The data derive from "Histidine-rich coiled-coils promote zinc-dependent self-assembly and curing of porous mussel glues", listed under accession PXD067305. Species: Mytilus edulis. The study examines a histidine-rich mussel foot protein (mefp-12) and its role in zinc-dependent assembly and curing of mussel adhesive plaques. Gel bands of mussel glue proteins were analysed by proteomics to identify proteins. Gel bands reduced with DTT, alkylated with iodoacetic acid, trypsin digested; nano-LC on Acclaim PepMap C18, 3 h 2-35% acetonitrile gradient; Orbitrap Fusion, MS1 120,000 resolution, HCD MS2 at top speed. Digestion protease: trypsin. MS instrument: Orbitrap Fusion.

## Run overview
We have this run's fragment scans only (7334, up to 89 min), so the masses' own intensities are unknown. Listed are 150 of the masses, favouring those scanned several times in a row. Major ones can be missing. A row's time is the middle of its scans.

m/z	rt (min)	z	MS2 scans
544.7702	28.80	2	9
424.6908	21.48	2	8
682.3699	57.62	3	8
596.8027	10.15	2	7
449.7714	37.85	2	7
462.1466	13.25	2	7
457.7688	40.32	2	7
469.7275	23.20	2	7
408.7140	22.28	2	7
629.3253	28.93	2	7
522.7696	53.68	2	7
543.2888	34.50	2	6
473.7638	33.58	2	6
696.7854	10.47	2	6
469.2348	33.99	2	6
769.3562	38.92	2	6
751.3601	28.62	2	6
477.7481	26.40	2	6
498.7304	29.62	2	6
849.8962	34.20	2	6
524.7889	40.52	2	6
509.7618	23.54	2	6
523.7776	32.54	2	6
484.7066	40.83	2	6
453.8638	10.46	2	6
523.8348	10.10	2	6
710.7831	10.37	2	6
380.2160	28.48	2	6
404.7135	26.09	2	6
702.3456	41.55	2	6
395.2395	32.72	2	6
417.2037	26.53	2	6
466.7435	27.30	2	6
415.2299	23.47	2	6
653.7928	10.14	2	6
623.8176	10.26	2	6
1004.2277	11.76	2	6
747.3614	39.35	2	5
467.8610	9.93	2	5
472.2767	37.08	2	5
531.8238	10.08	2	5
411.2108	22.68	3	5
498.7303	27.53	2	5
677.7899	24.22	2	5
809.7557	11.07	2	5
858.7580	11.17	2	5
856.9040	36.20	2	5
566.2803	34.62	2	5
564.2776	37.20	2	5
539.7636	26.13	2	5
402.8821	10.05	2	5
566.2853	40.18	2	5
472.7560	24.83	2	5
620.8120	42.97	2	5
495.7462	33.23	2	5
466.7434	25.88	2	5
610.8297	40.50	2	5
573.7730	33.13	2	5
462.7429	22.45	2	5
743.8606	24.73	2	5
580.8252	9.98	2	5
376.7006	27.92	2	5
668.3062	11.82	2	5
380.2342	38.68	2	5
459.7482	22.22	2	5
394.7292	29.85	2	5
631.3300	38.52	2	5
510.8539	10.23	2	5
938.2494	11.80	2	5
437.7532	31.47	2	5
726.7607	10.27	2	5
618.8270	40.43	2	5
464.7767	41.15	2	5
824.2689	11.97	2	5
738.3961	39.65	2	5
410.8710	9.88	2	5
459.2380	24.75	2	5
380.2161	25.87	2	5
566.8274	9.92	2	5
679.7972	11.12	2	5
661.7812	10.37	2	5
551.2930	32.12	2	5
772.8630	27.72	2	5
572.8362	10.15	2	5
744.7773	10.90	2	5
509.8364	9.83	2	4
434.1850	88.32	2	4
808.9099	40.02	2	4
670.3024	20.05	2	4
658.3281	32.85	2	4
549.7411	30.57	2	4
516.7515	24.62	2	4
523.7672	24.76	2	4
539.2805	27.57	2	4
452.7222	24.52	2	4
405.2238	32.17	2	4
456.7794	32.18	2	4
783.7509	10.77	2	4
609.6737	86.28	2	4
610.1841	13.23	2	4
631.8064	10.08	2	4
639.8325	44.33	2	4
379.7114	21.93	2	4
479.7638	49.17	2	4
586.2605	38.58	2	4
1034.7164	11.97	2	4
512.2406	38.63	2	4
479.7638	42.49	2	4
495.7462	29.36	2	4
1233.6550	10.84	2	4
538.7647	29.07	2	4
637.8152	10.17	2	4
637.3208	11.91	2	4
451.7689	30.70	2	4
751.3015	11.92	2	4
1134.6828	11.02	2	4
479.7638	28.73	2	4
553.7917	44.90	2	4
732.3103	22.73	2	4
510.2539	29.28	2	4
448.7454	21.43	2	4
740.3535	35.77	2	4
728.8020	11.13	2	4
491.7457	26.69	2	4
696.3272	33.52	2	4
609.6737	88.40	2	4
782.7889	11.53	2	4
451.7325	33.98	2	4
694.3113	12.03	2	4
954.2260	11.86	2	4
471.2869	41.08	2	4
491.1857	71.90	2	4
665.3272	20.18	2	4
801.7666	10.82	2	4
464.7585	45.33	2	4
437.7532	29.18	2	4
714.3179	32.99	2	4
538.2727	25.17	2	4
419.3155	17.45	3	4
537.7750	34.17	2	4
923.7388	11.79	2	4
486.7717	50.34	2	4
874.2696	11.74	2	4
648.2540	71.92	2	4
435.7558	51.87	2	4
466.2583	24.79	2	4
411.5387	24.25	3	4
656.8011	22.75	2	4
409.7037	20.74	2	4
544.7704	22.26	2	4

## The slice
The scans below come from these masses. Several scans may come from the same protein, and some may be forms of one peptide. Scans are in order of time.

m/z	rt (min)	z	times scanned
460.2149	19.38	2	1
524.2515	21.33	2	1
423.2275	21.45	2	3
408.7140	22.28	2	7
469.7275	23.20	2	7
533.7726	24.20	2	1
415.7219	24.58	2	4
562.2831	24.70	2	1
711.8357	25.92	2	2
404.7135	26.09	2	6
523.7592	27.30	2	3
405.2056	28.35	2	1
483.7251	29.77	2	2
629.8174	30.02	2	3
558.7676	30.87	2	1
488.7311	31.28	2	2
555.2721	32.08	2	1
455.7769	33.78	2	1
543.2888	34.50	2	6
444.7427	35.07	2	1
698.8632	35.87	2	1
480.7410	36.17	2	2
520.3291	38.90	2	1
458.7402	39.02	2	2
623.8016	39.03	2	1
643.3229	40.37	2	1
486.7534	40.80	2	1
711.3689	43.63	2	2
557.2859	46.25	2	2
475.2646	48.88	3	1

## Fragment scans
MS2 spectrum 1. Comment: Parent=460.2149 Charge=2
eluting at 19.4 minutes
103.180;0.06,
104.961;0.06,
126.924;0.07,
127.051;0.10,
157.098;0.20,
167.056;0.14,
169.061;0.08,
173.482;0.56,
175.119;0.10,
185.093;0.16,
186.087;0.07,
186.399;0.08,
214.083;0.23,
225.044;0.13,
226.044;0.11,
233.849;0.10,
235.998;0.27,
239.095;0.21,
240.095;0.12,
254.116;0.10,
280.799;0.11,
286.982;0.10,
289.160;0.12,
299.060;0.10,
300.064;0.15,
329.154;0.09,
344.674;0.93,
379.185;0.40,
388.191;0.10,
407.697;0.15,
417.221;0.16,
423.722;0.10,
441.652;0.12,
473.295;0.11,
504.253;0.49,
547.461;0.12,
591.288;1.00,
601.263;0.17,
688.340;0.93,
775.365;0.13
Candidate sequences:
1. GSSPSSQNR | 99%
Source protein: Paramyosin (MEDL_24660, A0A8S3RM96)
Peak annotations: 591.288 = y5, 344.674 = y6^2, 688.340 = y6, 504.253 = y4, 379.185 = y7-H2O^2, 214.083 = b3-H2O, 157.098 = int. SP-CO, 417.221 = y3, 185.093 = int. SP, 775.365 = y7, 289.160 = y2, 388.191 = y7^2, 127.051 = b2-H2O, 175.119 = y1

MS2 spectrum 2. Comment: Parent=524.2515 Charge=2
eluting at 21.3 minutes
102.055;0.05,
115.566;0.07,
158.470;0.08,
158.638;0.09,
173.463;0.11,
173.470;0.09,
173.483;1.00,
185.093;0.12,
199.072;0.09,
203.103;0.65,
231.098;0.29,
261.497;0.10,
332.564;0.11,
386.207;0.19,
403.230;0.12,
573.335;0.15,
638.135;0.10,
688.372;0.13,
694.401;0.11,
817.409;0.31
Candidate sequences:
1. TEEDGIQQK | 99%
Source protein: CROCC (MEDL_61863, A0A8S3UY90)
Peak annotations: 203.103 = a2, 817.409 = y7, 231.098 = b2, 386.207 = y3-NH3, 573.335 = y5, 688.372 = y6, 403.230 = y3, 102.055 = immonium E

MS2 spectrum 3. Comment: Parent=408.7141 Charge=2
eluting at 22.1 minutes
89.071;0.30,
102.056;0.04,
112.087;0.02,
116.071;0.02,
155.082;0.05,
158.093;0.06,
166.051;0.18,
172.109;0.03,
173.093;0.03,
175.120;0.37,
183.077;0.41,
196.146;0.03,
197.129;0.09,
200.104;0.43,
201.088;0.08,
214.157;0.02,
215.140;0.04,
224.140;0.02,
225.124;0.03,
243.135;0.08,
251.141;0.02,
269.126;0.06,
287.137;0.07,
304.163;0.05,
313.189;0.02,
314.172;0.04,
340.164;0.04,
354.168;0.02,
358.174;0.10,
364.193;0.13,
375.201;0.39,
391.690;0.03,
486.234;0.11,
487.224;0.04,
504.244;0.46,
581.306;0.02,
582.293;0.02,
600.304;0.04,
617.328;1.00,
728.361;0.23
Candidate sequences:
1. AQLEAER | 95%
Source protein: Paramyosin (MEDL_24660, A0A8S3RM96)
Peak annotations: 617.328 = y5, 504.244 = y4, 200.104 = b2, 183.077 = b2-NH3, 375.201 = y3, 175.120 = y1, 728.361 = y6-NH3, 364.193 = y6-H2O^2, 486.234 = y4-H2O, 358.174 = y3-NH3, 243.135 = int. LE, 201.088 = int. EA, 287.137 = y2-NH3, 158.093 = y1-NH3, 304.163 = y2, 600.304 = y5-NH3, 314.172 = int. LEA, 215.140 = int. LE-CO, 102.056 = immonium E, 172.109 = a2, 173.093 = int. EA-CO, 225.124 = int. LE-H2O, 313.189 = b3, 112.087 = immonium R-NH3

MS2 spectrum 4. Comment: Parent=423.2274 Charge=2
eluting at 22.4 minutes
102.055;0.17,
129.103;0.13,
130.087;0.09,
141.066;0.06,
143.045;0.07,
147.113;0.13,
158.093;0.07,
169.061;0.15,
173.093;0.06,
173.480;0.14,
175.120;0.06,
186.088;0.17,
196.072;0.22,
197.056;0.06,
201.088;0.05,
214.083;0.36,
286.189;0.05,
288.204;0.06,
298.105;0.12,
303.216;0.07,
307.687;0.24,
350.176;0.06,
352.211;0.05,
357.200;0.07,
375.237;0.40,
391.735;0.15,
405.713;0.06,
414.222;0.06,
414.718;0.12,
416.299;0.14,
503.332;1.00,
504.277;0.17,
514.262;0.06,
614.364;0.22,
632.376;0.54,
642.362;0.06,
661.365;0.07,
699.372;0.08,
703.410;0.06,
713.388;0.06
Candidate sequences:
1. (fo)-NAESLRK | 80%
Source protein: Paramyosin (MEDL_24660, A0A8S3RM96), if the peptide is right
Peak annotations: 503.332 = y4, 632.376 = y5, 214.083 = b2, 307.687 = y5-H2O^2, 614.364 = y5-H2O, 196.072 = b2-H2O, 102.055 = immonium E, 186.088 = a2, 416.299 = y3, 147.113 = y1, 129.103 = y1-H2O, 414.718 = precursor-NH3^2, 130.087 = y1-NH3, 143.045 = b1, 303.216 = y2, 197.056 = b2-NH3, 703.410 = y6, 173.093 = int. AE-CO, 414.222 = precursor-H2O^2, 350.176 = b6^2, 201.088 = int. AE, 286.189 = y2-NH3, 352.211 = y6^2

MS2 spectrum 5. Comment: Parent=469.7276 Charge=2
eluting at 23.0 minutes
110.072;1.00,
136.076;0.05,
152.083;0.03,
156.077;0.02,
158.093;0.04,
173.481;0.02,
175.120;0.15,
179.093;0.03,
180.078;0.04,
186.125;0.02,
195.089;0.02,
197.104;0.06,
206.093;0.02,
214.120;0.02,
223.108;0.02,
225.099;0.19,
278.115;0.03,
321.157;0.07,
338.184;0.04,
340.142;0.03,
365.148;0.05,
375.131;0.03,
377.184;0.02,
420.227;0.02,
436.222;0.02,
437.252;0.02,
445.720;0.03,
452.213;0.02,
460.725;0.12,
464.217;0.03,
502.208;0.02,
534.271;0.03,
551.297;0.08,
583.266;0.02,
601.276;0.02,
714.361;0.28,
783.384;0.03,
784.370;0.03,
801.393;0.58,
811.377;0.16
Candidate sequences:
1. HSYNVYR | 99%
Source protein: Paramyosin (MEDL_24660, A0A8S3RM96)
Peak annotations: 110.072 = immonium H, 801.393 = y6, 714.361 = y5, 225.099 = b2, 175.120 = y1, 460.725 = precursor-H2O^2, 551.297 = y4, 321.157 = y2-NH3, 197.104 = a2, 365.148 = int. SYN, 136.076 = immonium Y, 338.184 = y2, 158.093 = y1-NH3, 278.115 = int. YN, 534.271 = y4-NH3, 464.217 = int. SYNV, 783.384 = y6-H2O, 784.370 = y6-NH3, 601.276 = b5, 377.184 = int. YNV, 502.208 = b4, 437.252 = y3, 420.227 = y3-NH3, 583.266 = b5-H2O, 214.120 = int. NV, 186.125 = int. NV-CO

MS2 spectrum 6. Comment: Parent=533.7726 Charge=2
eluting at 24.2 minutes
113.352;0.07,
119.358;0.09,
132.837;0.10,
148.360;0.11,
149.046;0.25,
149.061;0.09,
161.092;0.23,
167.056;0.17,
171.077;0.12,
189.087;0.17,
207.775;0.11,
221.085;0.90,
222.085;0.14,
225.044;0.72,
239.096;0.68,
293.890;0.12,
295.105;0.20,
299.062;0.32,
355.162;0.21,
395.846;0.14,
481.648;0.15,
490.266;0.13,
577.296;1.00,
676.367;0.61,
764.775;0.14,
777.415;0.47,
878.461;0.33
Candidate sequences:
1. TSTTVSEVSR | 99%
Source protein: Paramyosin (MEDL_24660, A0A8S3RM96)
Peak annotations: 577.296 = y5, 676.367 = y6, 777.415 = y7, 878.461 = y8, 161.092 = a2, 189.087 = b2, 490.266 = y4, 171.077 = b2-H2O

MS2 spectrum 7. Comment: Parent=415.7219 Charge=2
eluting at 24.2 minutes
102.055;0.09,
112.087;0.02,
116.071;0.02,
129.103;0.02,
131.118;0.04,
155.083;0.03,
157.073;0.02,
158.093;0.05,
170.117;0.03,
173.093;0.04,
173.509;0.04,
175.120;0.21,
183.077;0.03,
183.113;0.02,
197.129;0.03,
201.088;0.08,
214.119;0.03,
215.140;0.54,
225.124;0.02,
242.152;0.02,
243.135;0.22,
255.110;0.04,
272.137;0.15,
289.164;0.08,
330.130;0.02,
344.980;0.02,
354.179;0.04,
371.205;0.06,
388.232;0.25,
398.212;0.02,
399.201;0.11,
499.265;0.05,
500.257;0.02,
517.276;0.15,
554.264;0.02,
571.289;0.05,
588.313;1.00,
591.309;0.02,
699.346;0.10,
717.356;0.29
Candidate sequences:
1. LQ(deam)AEVNR | 99%
Source protein: Paramyosin (MEDL_24660, A0A8S3RM96)
Peak annotations: 588.313 = y5, 215.140 = a2, 717.356 = y6, 388.232 = y3, 243.135 = b2, 175.120 = y1, 517.276 = y4, 272.137 = y2-NH3, 699.346 = y6-H2O, 102.055 = immonium E, 289.164 = y2, 201.088 = int. Q(deam)A, 371.205 = y3-NH3, 158.093 = y1-NH3, 499.265 = y4-H2O, 571.289 = y5-NH3, 173.093 = int. Q(deam)A-CO, 214.119 = int. VN, 225.124 = b2-H2O, 112.087 = immonium R-NH3, 330.130 = int. Q(deam)AE

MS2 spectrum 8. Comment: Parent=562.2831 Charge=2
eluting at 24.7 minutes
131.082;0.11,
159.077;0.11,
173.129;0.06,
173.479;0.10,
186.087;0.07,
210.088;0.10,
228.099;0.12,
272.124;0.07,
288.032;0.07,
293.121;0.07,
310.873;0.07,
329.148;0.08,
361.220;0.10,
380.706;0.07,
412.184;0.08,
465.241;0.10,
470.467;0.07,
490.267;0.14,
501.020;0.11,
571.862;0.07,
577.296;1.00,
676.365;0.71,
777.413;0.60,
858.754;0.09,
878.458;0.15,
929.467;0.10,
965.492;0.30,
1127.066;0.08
Against scan 6, the neutral mass is about 57.02 Da heavier. Shared peaks include that scan's y4, y5, y6, y7 and y8.
Candidate sequences:
1. GTSTTVSEVSR | 99%
Source protein: Paramyosin (MEDL_24660, A0A8S3RM96)
Peak annotations: 577.296 = y5, 676.365 = y6, 777.413 = y7, 965.492 = y9, 878.458 = y8, 490.267 = y4, 228.099 = b3-H2O, 131.082 = a2, 159.077 = b2, 361.220 = y3, 329.148 = b4-H2O

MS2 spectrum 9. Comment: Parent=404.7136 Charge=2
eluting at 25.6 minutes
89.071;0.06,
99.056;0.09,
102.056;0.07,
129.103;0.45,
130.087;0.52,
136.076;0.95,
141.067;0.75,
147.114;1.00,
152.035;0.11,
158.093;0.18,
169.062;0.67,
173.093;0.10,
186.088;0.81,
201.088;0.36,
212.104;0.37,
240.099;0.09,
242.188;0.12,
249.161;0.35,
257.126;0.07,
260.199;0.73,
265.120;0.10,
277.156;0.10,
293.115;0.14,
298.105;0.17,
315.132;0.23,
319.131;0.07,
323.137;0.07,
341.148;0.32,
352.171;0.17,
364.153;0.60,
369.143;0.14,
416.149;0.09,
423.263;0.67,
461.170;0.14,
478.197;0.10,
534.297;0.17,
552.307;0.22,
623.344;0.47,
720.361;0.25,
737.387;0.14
Candidate sequences:
1. ANAEYLK | 99%
Source protein: Paramyosin (MEDL_24660, A0A8S3RM96)
Peak annotations: 147.114 = y1, 136.076 = immonium Y, 186.088 = b2, 260.199 = y2, 169.062 = b2-NH3, 423.263 = y3, 364.153 = int. AEY, 130.087 = y1-NH3, 623.344 = y5, 129.103 = y1-H2O, 201.088 = int. AE, 249.161 = int. YL-CO, 720.361 = y6-NH3, 315.132 = int. NAE, 552.307 = y4, 158.093 = a2, 534.297 = y4-H2O, 293.115 = int. EY, 369.143 = b4-NH3, 737.387 = y6, 242.188 = y2-H2O, 173.093 = int. AE-CO, 265.120 = int. EY-CO, 277.156 = int. YL, 478.197 = int. NAEY, 240.099 = b3-NH3, 257.126 = b3, 102.056 = immonium E

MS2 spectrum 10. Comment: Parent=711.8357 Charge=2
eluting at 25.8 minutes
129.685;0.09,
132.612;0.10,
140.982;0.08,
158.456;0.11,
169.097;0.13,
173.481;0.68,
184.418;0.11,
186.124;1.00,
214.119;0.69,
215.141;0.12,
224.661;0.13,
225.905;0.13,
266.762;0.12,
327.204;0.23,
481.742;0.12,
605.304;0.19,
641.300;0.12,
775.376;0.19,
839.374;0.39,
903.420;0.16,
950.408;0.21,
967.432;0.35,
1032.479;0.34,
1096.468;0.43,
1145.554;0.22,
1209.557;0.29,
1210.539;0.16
Candidate sequences:
1. NVIEQSM(ox)NTQSR | 90%
Source protein: Uncharacterized protein (MEDL_48358, A0A8S3TQ41)
Peak annotations: 186.124 = a2, 214.119 = b2, 1096.468 = y9, 839.374 = y7, 967.432 = y8, 1032.479 = y9-CH4SO, 1209.557 = y10, 327.204 = b3, 1145.554 = y10-CH4SO, 950.408 = y8-NH3, 775.376 = y7-CH4SO, 605.304 = y5

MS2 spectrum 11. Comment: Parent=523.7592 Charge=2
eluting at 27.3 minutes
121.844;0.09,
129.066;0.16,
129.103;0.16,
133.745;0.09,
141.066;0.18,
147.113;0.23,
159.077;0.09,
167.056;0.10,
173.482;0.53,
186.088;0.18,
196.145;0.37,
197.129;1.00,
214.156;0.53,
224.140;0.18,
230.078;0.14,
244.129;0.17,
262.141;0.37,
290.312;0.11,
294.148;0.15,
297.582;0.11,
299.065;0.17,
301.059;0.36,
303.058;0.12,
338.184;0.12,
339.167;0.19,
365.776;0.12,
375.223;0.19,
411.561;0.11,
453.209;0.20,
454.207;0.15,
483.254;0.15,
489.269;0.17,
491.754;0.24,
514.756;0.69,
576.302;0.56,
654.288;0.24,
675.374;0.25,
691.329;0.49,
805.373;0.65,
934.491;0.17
Candidate sequences:
1. QLNDSNLS(fo)K | 90%
Source protein: Paramyosin (MEDL_24660, A0A8S3RM96)
Peak annotations: 514.756 = precursor-H2O^2, 805.373 = y7, 576.302 = y5, 214.156 = a2, 691.329 = y6, 262.141 = y2, 654.288 = b6-H2O, 147.113 = y1, 453.209 = b4-H2O, 339.167 = b3-NH3, 375.223 = y3, 224.140 = b2-H2O, 244.129 = y2-H2O, 489.269 = y4, 129.103 = y1-H2O, 230.078 = int. ND, 338.184 = b3-H2O

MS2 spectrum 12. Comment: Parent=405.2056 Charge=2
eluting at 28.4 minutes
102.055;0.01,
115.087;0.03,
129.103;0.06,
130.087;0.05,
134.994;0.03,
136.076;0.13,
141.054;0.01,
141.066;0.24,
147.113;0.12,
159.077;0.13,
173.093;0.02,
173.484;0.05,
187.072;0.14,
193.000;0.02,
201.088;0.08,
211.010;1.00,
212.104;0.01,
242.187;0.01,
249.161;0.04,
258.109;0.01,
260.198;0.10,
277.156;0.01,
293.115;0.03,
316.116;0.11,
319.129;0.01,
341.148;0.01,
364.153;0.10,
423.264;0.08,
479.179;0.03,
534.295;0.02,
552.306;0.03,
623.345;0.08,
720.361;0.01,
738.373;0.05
Against scan 9, the neutral mass is about 0.98 Da heavier. Recurring here: scan 9's y1, y2, y3, y4 and y5. Shifted by that mass: scan 9's b2 to 187.072, b3 to 258.109, y6 to 738.373.
Candidate sequences:
1. AN(deam)AEYLK | 99%
Source protein: Paramyosin (MEDL_24660, A0A8S3RM96)
Peak annotations: 187.072 = b2, 159.077 = a2, 136.076 = immonium Y, 147.113 = y1, 316.116 = int. N(deam)AE, 260.198 = y2, 364.153 = int. AEY, 623.345 = y5, 423.264 = y3, 129.103 = y1-H2O, 130.087 = y1-NH3, 738.373 = y6, 552.306 = y4, 479.179 = int. N(deam)AEY, 534.295 = y4-H2O, 242.187 = y2-H2O, 258.109 = b3, 720.361 = y6-H2O, 102.055 = immonium E

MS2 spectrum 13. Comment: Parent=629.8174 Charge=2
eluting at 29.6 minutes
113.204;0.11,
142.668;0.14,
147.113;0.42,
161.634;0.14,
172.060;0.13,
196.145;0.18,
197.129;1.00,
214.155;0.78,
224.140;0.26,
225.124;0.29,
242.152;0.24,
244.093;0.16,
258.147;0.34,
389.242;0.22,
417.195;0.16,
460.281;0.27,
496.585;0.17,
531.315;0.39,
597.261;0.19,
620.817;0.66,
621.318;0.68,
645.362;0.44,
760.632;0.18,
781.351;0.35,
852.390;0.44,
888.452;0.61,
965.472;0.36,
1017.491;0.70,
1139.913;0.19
Candidate sequences:
1. QLENENAALQ(deam)K | 98%
Source protein: Paramyosin (MEDL_24660, A0A8S3RM96)
Peak annotations: 214.155 = a2, 1017.491 = y9, 621.318 = precursor-H2O^2 isotope, 620.817 = precursor-H2O^2, 888.452 = y8, 852.390 = b8-H2O, 645.362 = y6, 147.113 = y1, 531.315 = y5, 965.472 = b9-H2O, 781.351 = b7-H2O, 258.147 = y2-H2O, 225.124 = b2-NH3, 460.281 = y4, 224.140 = b2-H2O, 242.152 = b2, 389.242 = y3, 597.261 = b5-NH3, 244.093 = int. EN

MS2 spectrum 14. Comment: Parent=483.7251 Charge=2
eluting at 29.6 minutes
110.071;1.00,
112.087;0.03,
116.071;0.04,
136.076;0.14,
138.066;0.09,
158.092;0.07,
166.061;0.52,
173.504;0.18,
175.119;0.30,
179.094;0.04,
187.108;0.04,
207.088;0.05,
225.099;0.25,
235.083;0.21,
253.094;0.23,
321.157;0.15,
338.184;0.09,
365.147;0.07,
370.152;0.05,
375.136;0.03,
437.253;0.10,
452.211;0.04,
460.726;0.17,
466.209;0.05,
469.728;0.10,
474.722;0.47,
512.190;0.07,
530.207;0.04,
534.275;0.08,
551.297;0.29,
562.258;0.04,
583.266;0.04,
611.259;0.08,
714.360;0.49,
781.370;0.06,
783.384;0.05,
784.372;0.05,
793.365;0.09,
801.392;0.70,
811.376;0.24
Against scan 5, this peptide measures about 28.00 Da heavier. Shared peaks include that scan's y1, y2, y3, y4, y5 and y6. Moved by the same mass: scan 5's b2 to 253.094, b4 to 530.207.
Candidate sequences:
1. (fo)-HSYNVYR | 90%
Source protein: Paramyosin (MEDL_24660, A0A8S3RM96)
Peak annotations: 110.071 = immonium H, 801.392 = y6, 166.061 = b1, 714.360 = y5, 474.722 = precursor-H2O^2, 175.119 = y1, 551.297 = y4, 225.099 = a2, 253.094 = b2, 235.083 = b2-H2O, 321.157 = y2-NH3, 136.076 = immonium Y, 437.253 = y3, 138.066 = a1, 338.184 = y2, 611.259 = b5-H2O, 534.275 = y4-NH3, 512.190 = b4-H2O, 158.092 = y1-NH3, 365.147 = int. SYN, 783.384 = y6-H2O, 784.372 = y6-NH3, 530.207 = b4, 112.087 = immonium R-NH3

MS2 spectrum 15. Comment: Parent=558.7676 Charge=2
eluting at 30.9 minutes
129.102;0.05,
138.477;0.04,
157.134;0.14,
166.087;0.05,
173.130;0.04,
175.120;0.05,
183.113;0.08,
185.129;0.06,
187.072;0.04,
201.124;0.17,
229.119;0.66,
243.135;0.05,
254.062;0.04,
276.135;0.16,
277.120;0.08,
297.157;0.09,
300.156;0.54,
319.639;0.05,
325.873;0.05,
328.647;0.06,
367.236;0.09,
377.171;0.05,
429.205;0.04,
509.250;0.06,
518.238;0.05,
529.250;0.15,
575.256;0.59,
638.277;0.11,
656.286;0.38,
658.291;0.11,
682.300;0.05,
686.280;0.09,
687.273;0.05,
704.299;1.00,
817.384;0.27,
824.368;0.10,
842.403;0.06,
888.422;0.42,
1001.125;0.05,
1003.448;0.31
Candidate sequences:
1. IDALEGS(fo)NNR | 85%
Source protein: Paramyosin (MEDL_24660, A0A8S3RM96)
Peak annotations: 704.299 = y6, 229.119 = b2, 575.256 = y5, 300.156 = b3, 888.422 = y8, 1003.448 = y9, 817.384 = y7, 201.124 = a2, 157.134 = int. AL-CO, 185.129 = int. AL, 518.238 = y4, 175.120 = y1, 243.135 = int. LE, 687.273 = y6-NH3, 187.072 = int. DA

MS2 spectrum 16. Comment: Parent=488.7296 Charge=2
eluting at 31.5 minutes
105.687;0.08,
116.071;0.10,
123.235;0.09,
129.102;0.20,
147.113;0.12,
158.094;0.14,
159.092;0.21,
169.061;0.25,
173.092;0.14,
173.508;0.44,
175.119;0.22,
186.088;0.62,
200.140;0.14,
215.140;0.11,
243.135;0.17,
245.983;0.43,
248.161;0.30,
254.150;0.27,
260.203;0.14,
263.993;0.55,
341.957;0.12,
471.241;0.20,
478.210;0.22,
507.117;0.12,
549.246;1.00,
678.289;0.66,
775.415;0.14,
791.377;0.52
Candidate sequences:
1. ANLEAECAR | 99%
Source protein: Paramyosin (MEDL_24660, A0A8S3RM96)
Peak annotations: 549.246 = y5, 678.289 = y6, 186.088 = b2, 791.377 = y7, 169.061 = b2-NH3, 175.119 = y1, 478.210 = y4, 243.135 = int. LE, 158.094 = a2, 215.140 = int. LE-CO

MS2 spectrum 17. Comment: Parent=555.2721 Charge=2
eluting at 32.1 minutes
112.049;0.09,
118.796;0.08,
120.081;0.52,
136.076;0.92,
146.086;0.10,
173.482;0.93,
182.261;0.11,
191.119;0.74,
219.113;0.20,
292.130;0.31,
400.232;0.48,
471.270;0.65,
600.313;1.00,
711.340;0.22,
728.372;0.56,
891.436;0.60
Candidate sequences:
1. AFYQEAPQR | 99%
Source protein: Transglutaminase-like domain-containing protein (MEDL_2369, A0A8S3PUC9)
Peak annotations: 600.313 = y5, 136.076 = immonium Y, 191.119 = a2, 471.270 = y4, 891.436 = y7, 728.372 = y6, 120.081 = immonium F, 400.232 = y3, 292.130 = int. YQ, 711.340 = y6-NH3, 219.113 = b2

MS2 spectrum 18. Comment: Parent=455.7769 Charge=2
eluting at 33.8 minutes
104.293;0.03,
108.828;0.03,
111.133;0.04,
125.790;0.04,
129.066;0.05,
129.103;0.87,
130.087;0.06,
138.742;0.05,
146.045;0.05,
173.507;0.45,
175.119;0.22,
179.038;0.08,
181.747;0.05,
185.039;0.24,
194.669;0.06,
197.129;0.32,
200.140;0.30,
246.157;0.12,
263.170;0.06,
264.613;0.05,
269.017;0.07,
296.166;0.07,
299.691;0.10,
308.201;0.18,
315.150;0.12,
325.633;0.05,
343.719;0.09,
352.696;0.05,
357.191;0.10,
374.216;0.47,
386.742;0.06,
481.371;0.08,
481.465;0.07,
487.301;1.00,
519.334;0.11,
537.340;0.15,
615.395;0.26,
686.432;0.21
Candidate sequences:
1. (pyro)-QIAKLQAR | 99%
Source protein: Paramyosin (MEDL_24660, A0A8S3RM96)
Peak annotations: 487.301 = y4, 374.216 = y3, 197.129 = a2, 200.140 = int. AK, 615.395 = y5, 175.119 = y1, 686.432 = y6, 308.201 = y5^2, 537.340 = b5, 246.157 = y2, 519.334 = b5-H2O, 357.191 = y3-NH3, 299.691 = y5-NH3^2, 343.719 = y6^2

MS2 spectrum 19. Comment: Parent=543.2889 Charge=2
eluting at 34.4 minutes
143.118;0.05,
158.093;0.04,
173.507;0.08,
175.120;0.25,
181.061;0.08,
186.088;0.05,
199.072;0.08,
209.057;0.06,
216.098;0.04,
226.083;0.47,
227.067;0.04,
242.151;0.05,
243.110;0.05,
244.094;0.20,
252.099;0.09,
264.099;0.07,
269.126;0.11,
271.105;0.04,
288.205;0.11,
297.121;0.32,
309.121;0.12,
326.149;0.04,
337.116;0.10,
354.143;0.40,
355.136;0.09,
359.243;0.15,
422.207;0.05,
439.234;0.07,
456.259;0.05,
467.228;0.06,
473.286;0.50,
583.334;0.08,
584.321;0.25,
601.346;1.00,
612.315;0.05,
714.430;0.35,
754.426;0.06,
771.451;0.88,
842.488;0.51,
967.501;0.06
Candidate sequences:
1. ENAGLQNALR | 99%
Source protein: Paramyosin (MEDL_24660, A0A8S3RM96)
Peak annotations: 601.346 = y5, 771.451 = y7, 842.488 = y8, 473.286 = y4, 226.083 = b2-H2O, 354.143 = b4-H2O, 714.430 = y6, 297.121 = b3-H2O, 584.321 = y5-NH3, 175.120 = y1, 244.094 = b2, 359.243 = y3, 288.205 = y2, 754.426 = y7-NH3, 467.228 = b5-H2O, 186.088 = int. NA, 242.151 = int. LQ, 243.110 = int. QN, 456.259 = y4-NH3, 158.093 = y1-NH3, 216.098 = a2, 227.067 = b2-NH3

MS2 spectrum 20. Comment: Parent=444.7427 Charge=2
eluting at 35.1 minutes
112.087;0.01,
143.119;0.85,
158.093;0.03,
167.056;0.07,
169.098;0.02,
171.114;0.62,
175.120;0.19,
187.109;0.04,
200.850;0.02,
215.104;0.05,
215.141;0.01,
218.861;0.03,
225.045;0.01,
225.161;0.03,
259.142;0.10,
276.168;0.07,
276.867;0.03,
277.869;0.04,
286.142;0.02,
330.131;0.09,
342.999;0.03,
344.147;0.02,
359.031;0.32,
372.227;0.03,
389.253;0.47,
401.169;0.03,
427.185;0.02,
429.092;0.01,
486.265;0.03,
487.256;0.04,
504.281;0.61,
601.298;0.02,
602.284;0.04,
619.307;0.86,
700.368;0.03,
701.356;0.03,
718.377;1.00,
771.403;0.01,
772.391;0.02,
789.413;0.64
Candidate sequences:
1. VAVDDLTR | 99%
Source protein: Paramyosin (MEDL_24660, A0A8S3RM96)
Peak annotations: 718.377 = y6, 619.307 = y5, 143.119 = a2, 789.413 = y7, 171.114 = b2, 504.281 = y4, 389.253 = y3, 175.120 = y1, 259.142 = y2-NH3, 330.131 = int. VDD, 276.168 = y2, 215.104 = int. VD, 602.284 = y5-NH3, 487.256 = y4-NH3, 187.109 = int. VD-CO, 372.227 = y3-NH3, 158.093 = y1-NH3, 701.356 = y6-NH3, 401.169 = int. AVDD, 486.265 = y4-H2O, 700.368 = y6-H2O, 344.147 = int. DDL, 286.142 = int. AVD, 601.298 = y5-H2O, 772.391 = y7-NH3, 771.403 = y7-H2O, 215.141 = int. LT, 112.087 = immonium R-NH3

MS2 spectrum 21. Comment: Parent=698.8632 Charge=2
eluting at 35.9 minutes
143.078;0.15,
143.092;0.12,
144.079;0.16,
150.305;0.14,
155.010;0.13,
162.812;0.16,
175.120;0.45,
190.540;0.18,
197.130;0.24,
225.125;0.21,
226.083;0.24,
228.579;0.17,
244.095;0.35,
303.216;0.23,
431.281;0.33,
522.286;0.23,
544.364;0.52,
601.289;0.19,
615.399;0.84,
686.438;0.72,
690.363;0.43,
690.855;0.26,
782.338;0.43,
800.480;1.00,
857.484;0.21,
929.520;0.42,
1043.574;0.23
Candidate sequences:
1. (pyro)-QLENENAALQKR | 99%
Source protein: Paramyosin (MEDL_24660, A0A8S3RM96)
Peak annotations: 800.480 = y7, 615.399 = y5, 686.438 = y6, 544.364 = y4, 175.120 = y1, 782.338 = b7, 690.363 = precursor-NH3^2, 929.520 = y8, 244.095 = int. EN, 431.281 = y3, 226.083 = int. EN-H2O, 197.130 = a2, 522.286 = y9^2, 1043.574 = y9, 303.216 = y2, 225.125 = b2

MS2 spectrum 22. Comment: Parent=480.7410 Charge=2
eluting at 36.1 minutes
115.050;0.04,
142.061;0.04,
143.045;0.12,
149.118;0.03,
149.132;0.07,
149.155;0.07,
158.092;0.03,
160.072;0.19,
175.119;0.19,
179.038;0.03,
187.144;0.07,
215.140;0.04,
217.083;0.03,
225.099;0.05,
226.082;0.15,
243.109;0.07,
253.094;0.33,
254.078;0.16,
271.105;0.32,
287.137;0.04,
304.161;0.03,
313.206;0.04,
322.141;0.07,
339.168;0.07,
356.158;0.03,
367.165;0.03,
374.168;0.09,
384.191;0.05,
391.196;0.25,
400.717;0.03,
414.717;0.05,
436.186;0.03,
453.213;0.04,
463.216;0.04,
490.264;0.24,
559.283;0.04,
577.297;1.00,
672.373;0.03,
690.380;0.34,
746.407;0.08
Candidate sequences:
1. (fo)-NQLSVSER | 80%
Source protein: Paramyosin (MEDL_24660, A0A8S3RM96), if the peptide is right
Peak annotations: 577.297 = y5, 690.380 = y6, 253.094 = b2-H2O, 271.105 = b2, 391.196 = y3, 490.264 = y4, 175.119 = y1, 254.078 = b2-NH3, 143.045 = b1, 374.168 = y3-NH3, 243.109 = a2, 384.191 = b3, 115.050 = a1, 453.213 = b4-H2O, 559.283 = y5-H2O, 287.137 = y2-NH3, 304.161 = y2, 158.092 = y1-NH3, 217.083 = int. SE, 672.373 = y6-H2O, 367.165 = b3-NH3, 400.717 = y7-H2O^2

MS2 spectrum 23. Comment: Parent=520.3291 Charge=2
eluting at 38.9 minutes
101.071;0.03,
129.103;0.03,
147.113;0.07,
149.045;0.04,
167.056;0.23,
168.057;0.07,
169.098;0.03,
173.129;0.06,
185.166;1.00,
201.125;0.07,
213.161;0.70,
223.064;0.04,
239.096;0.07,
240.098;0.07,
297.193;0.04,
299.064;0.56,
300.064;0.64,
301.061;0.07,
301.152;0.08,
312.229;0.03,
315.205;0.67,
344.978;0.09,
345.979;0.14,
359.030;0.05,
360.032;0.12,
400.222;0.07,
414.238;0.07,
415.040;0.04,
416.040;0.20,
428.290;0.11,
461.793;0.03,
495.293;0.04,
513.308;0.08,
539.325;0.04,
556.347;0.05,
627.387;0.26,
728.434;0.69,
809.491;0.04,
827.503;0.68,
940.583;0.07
Candidate sequences:
1. VLVTAQLPAK | 99%
Source protein: Transglutaminase-like domain-containing protein (MEDL_2369, A0A8S3PUC9)
Peak annotations: 185.166 = a2, 213.161 = b2, 728.434 = y7, 827.503 = y8, 315.205 = y3, 627.387 = y6, 428.290 = y4, 301.152 = int. TAQ, 414.238 = int. TAQL, 940.583 = y9, 201.125 = y2-NH3, 147.113 = y1, 400.222 = int. VTAQ, 556.347 = y5, 539.325 = y5-NH3, 809.491 = y8-H2O, 297.193 = y3-H2O, 101.071 = immonium Q, 461.793 = y9-H2O^2, 312.229 = b3, 129.103 = y1-H2O, 169.098 = int. PA

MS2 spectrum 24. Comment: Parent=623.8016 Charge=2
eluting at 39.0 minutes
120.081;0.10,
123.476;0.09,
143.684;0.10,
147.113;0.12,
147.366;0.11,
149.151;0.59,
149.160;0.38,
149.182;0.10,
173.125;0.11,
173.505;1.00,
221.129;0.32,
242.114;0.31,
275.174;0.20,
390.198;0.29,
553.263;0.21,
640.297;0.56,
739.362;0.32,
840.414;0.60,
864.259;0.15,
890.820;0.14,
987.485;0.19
Candidate sequences:
1. ASTFTVSYN(deam)GAK | 99%
Source protein: FLNA (MEDL_20938, A0A8S3RF35)
Peak annotations: 840.414 = y8, 640.297 = y6, 739.362 = y7, 242.114 = b3-H2O, 390.198 = y4, 553.263 = y5, 275.174 = y3, 987.485 = y9, 147.113 = y1, 120.081 = immonium F

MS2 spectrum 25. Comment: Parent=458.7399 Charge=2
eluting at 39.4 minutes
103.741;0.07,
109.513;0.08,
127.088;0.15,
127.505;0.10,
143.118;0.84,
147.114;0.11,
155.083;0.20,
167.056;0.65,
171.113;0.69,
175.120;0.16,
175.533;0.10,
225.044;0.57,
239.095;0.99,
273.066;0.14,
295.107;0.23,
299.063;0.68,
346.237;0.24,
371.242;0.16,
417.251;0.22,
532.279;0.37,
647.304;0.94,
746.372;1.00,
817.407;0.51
Against scan 20, this peptide measures about 27.99 Da heavier. Recurring here: scan 20's b2 and y1. Shifted by that mass: scan 20's y3 to 417.251, y4 to 532.279, y5 to 647.304, y6 to 746.372, y7 to 817.407.
Candidate sequences:
1. VAVDDLT(fo)R | 90%
Source protein: Paramyosin (MEDL_24660, A0A8S3RM96)
Peak annotations: 746.372 = y6, 647.304 = y5, 143.118 = a2, 171.113 = b2, 817.407 = y7, 532.279 = y4, 417.251 = y3, 175.120 = y1

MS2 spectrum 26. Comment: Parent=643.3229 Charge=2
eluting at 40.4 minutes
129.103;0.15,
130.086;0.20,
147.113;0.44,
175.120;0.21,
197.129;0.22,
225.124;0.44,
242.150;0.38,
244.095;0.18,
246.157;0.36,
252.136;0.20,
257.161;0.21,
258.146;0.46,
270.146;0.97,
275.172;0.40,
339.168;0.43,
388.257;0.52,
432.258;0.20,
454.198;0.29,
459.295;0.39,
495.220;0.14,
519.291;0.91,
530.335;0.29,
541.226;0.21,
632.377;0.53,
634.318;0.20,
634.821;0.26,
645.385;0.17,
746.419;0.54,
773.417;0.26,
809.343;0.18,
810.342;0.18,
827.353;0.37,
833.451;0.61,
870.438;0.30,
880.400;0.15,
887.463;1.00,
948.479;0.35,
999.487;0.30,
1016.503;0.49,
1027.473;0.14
Candidate sequences:
1. (fo)-QLENENAALQK | 75%
Source protein: Paramyosin (MEDL_24660, A0A8S3RM96), if the peptide is right
Peak annotations: 887.463 = y8, 270.146 = b2, 388.257 = y3, 1016.503 = y9, 258.146 = y2-NH3, 147.113 = y1, 275.172 = y2, 459.295 = y4, 242.150 = a2, 827.353 = b7, 999.487 = y9-NH3, 870.438 = y8-NH3, 530.335 = y5, 634.821 = precursor-H2O^2 isotope, 773.417 = y7, 257.161 = y2-H2O, 252.136 = b2-H2O, 130.086 = y1-NH3, 634.318 = precursor-H2O^2, 810.342 = b7-H2O isotope, 244.095 = int. EN, 809.343 = b7-H2O, 129.103 = y1-H2O, 495.220 = b4-H2O

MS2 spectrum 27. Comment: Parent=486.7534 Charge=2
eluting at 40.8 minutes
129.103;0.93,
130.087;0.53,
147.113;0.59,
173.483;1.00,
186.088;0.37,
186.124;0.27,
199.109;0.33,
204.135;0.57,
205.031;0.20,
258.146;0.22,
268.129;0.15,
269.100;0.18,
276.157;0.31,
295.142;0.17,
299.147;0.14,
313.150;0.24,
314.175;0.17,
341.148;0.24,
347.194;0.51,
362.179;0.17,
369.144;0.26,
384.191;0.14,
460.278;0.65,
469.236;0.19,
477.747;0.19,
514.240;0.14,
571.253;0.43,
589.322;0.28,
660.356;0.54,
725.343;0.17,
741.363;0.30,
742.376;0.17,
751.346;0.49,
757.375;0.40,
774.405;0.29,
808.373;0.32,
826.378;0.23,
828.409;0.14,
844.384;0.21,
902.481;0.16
Candidate sequences:
1. (fo)-VANAELAEK | 90%
Source protein: Paramyosin (MEDL_24660, A0A8S3RM96)
Peak annotations: 129.103 = y1-H2O, 460.278 = y4, 147.113 = y1, 660.356 = y6, 130.087 = y1-NH3, 347.194 = y3, 757.375 = y7-NH3, 186.088 = int. AN, 199.109 = b2, 808.373 = b8-H2O, 276.157 = y2, 774.405 = y7, 589.322 = y5, 313.150 = b3, 258.146 = y2-H2O, 477.747 = precursor-H2O^2, 295.142 = b3-H2O, 314.175 = int. AEL, 828.409 = y8-NH3, 384.191 = b4

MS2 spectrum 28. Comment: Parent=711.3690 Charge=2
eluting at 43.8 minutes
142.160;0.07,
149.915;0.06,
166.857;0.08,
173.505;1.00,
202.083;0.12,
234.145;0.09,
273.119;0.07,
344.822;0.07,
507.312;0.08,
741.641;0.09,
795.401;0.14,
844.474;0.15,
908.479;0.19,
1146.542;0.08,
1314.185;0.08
Candidate sequences:
1. SGGAQLLSDM(ox)IVSK | 90%
Source protein: Uncharacterized protein (MEDL_49925, A0A8S3TVE5)
Peak annotations: 908.479 = y8, 844.474 = y8-CH4SO, 795.401 = y7, 202.083 = b3, 234.145 = y2, 273.119 = b4

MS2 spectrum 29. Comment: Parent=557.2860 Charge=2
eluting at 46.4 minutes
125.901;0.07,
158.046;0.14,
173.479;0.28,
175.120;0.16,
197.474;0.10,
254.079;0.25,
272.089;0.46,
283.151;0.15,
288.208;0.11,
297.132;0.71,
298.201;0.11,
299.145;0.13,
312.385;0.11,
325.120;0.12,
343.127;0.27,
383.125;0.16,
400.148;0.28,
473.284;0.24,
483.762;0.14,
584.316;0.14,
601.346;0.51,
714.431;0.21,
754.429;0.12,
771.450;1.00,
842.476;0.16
Against scan 19, this peptide measures about 27.99 Da heavier. Recurring here: that scan's y1, y2, y4, y5, y6 and y7. Shifted by that mass: that scan's b2 to 272.089.
Candidate sequences:
1. (fo)-ENAGLQNALR | 90%
Source protein: Paramyosin (MEDL_24660, A0A8S3RM96)
Peak annotations: 771.450 = y7, 601.346 = y5, 272.089 = b2, 400.148 = b4, 343.127 = b3, 254.079 = b2-H2O, 473.284 = y4, 714.431 = y6, 175.120 = y1, 383.125 = b4-NH3, 158.046 = b1, 584.316 = y5-NH3, 754.429 = y7-NH3, 325.120 = b3-H2O, 288.208 = y2

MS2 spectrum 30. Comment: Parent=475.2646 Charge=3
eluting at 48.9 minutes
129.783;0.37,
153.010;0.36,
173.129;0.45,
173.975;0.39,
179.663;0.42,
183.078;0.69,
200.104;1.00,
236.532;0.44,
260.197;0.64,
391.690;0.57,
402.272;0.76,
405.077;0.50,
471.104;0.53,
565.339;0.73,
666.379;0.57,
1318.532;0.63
Candidate sequences:
1. AQLSSLSATYAALK | 90%
Source protein: Paramyosin (MEDL_24660, A0A8S3RM96)
Peak annotations: 200.104 = b2, 402.272 = y4, 565.339 = y5, 183.078 = b2-NH3, 260.197 = y2, 666.379 = y6

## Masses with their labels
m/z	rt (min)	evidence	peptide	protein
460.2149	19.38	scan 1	GSSPSSQNR	Paramyosin (A0A8S3RM96)
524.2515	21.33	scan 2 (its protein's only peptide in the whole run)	TEEDGIQQK	CROCC (A0A8S3UY90) (rests on one peptide)
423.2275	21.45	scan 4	(fo)-NAESLRK (uncertain)	Paramyosin (A0A8S3RM96), if the peptide is right
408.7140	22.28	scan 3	AQLEAER	Paramyosin (A0A8S3RM96)
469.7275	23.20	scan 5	HSYNVYR	Paramyosin (A0A8S3RM96)
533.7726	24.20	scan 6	TSTTVSEVSR	Paramyosin (A0A8S3RM96)
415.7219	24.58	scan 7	LQ(deam)AEVNR	Paramyosin (A0A8S3RM96)
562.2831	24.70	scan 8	GTSTTVSEVSR	Paramyosin (A0A8S3RM96)
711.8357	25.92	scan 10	NVIEQSM(ox)NTQSR	Uncharacterized protein (A0A8S3TQ41)
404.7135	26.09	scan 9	ANAEYLK	Paramyosin (A0A8S3RM96)
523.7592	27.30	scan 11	QLNDSNLS(fo)K	Paramyosin (A0A8S3RM96)
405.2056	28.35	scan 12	AN(deam)AEYLK	Paramyosin (A0A8S3RM96)
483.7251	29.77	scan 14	(fo)-HSYNVYR	Paramyosin (A0A8S3RM96)
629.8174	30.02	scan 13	QLENENAALQ(deam)K	Paramyosin (A0A8S3RM96)
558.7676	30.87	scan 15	IDALEGS(fo)NNR	Paramyosin (A0A8S3RM96)
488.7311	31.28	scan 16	ANLEAECAR	Paramyosin (A0A8S3RM96)
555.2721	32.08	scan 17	AFYQEAPQR	Transglutaminase-like domain-containing protein (A0A8S3PUC9)
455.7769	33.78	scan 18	(pyro)-QIAKLQAR	Paramyosin (A0A8S3RM96)
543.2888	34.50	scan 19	ENAGLQNALR	Paramyosin (A0A8S3RM96)
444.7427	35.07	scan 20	VAVDDLTR	Paramyosin (A0A8S3RM96)
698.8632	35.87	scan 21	(pyro)-QLENENAALQKR	Paramyosin (A0A8S3RM96)
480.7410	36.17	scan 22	(fo)-NQLSVSER (uncertain)	Paramyosin (A0A8S3RM96), if the peptide is right
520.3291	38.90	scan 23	VLVTAQLPAK	Transglutaminase-like domain-containing protein (A0A8S3PUC9)
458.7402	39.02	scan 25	VAVDDLT(fo)R	Paramyosin (A0A8S3RM96)
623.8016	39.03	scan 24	ASTFTVSYN(deam)GAK	FLNA (A0A8S3RF35)
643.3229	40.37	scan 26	(fo)-QLENENAALQK (uncertain)	Paramyosin (A0A8S3RM96), if the peptide is right
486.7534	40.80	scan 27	(fo)-VANAELAEK	Paramyosin (A0A8S3RM96)
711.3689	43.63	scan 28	SGGAQLLSDM(ox)IVSK	Uncharacterized protein (A0A8S3TVE5)
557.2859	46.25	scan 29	(fo)-ENAGLQNALR	Paramyosin (A0A8S3RM96)
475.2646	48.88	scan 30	AQLSSLSATYAALK	Paramyosin (A0A8S3RM96)

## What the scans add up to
- Scans 1, 3, 5, 6, 7, 8, 9, 11, 12, 13, 14, 15, 16, 18, 19, 20, 21, 25, 27, 29 and 30: 17 peptides of Paramyosin (MEDL_24660, A0A8S3RM96). These scans cover residues 21-36, 81-91, 175-184, 187-203, 285-298, 374-385, 401-409, 412-420, 427-436, 457-463, 562-568, 685-691 and 738-745 of its 869 residues. Scans 4, 22 and 26 may belong here too.
- Scans 17 and 23: 2 peptides of Transglutaminase-like domain-containing protein (MEDL_2369, A0A8S3PUC9). These scans cover residues 429-438 and 476-484 of its 868 residues.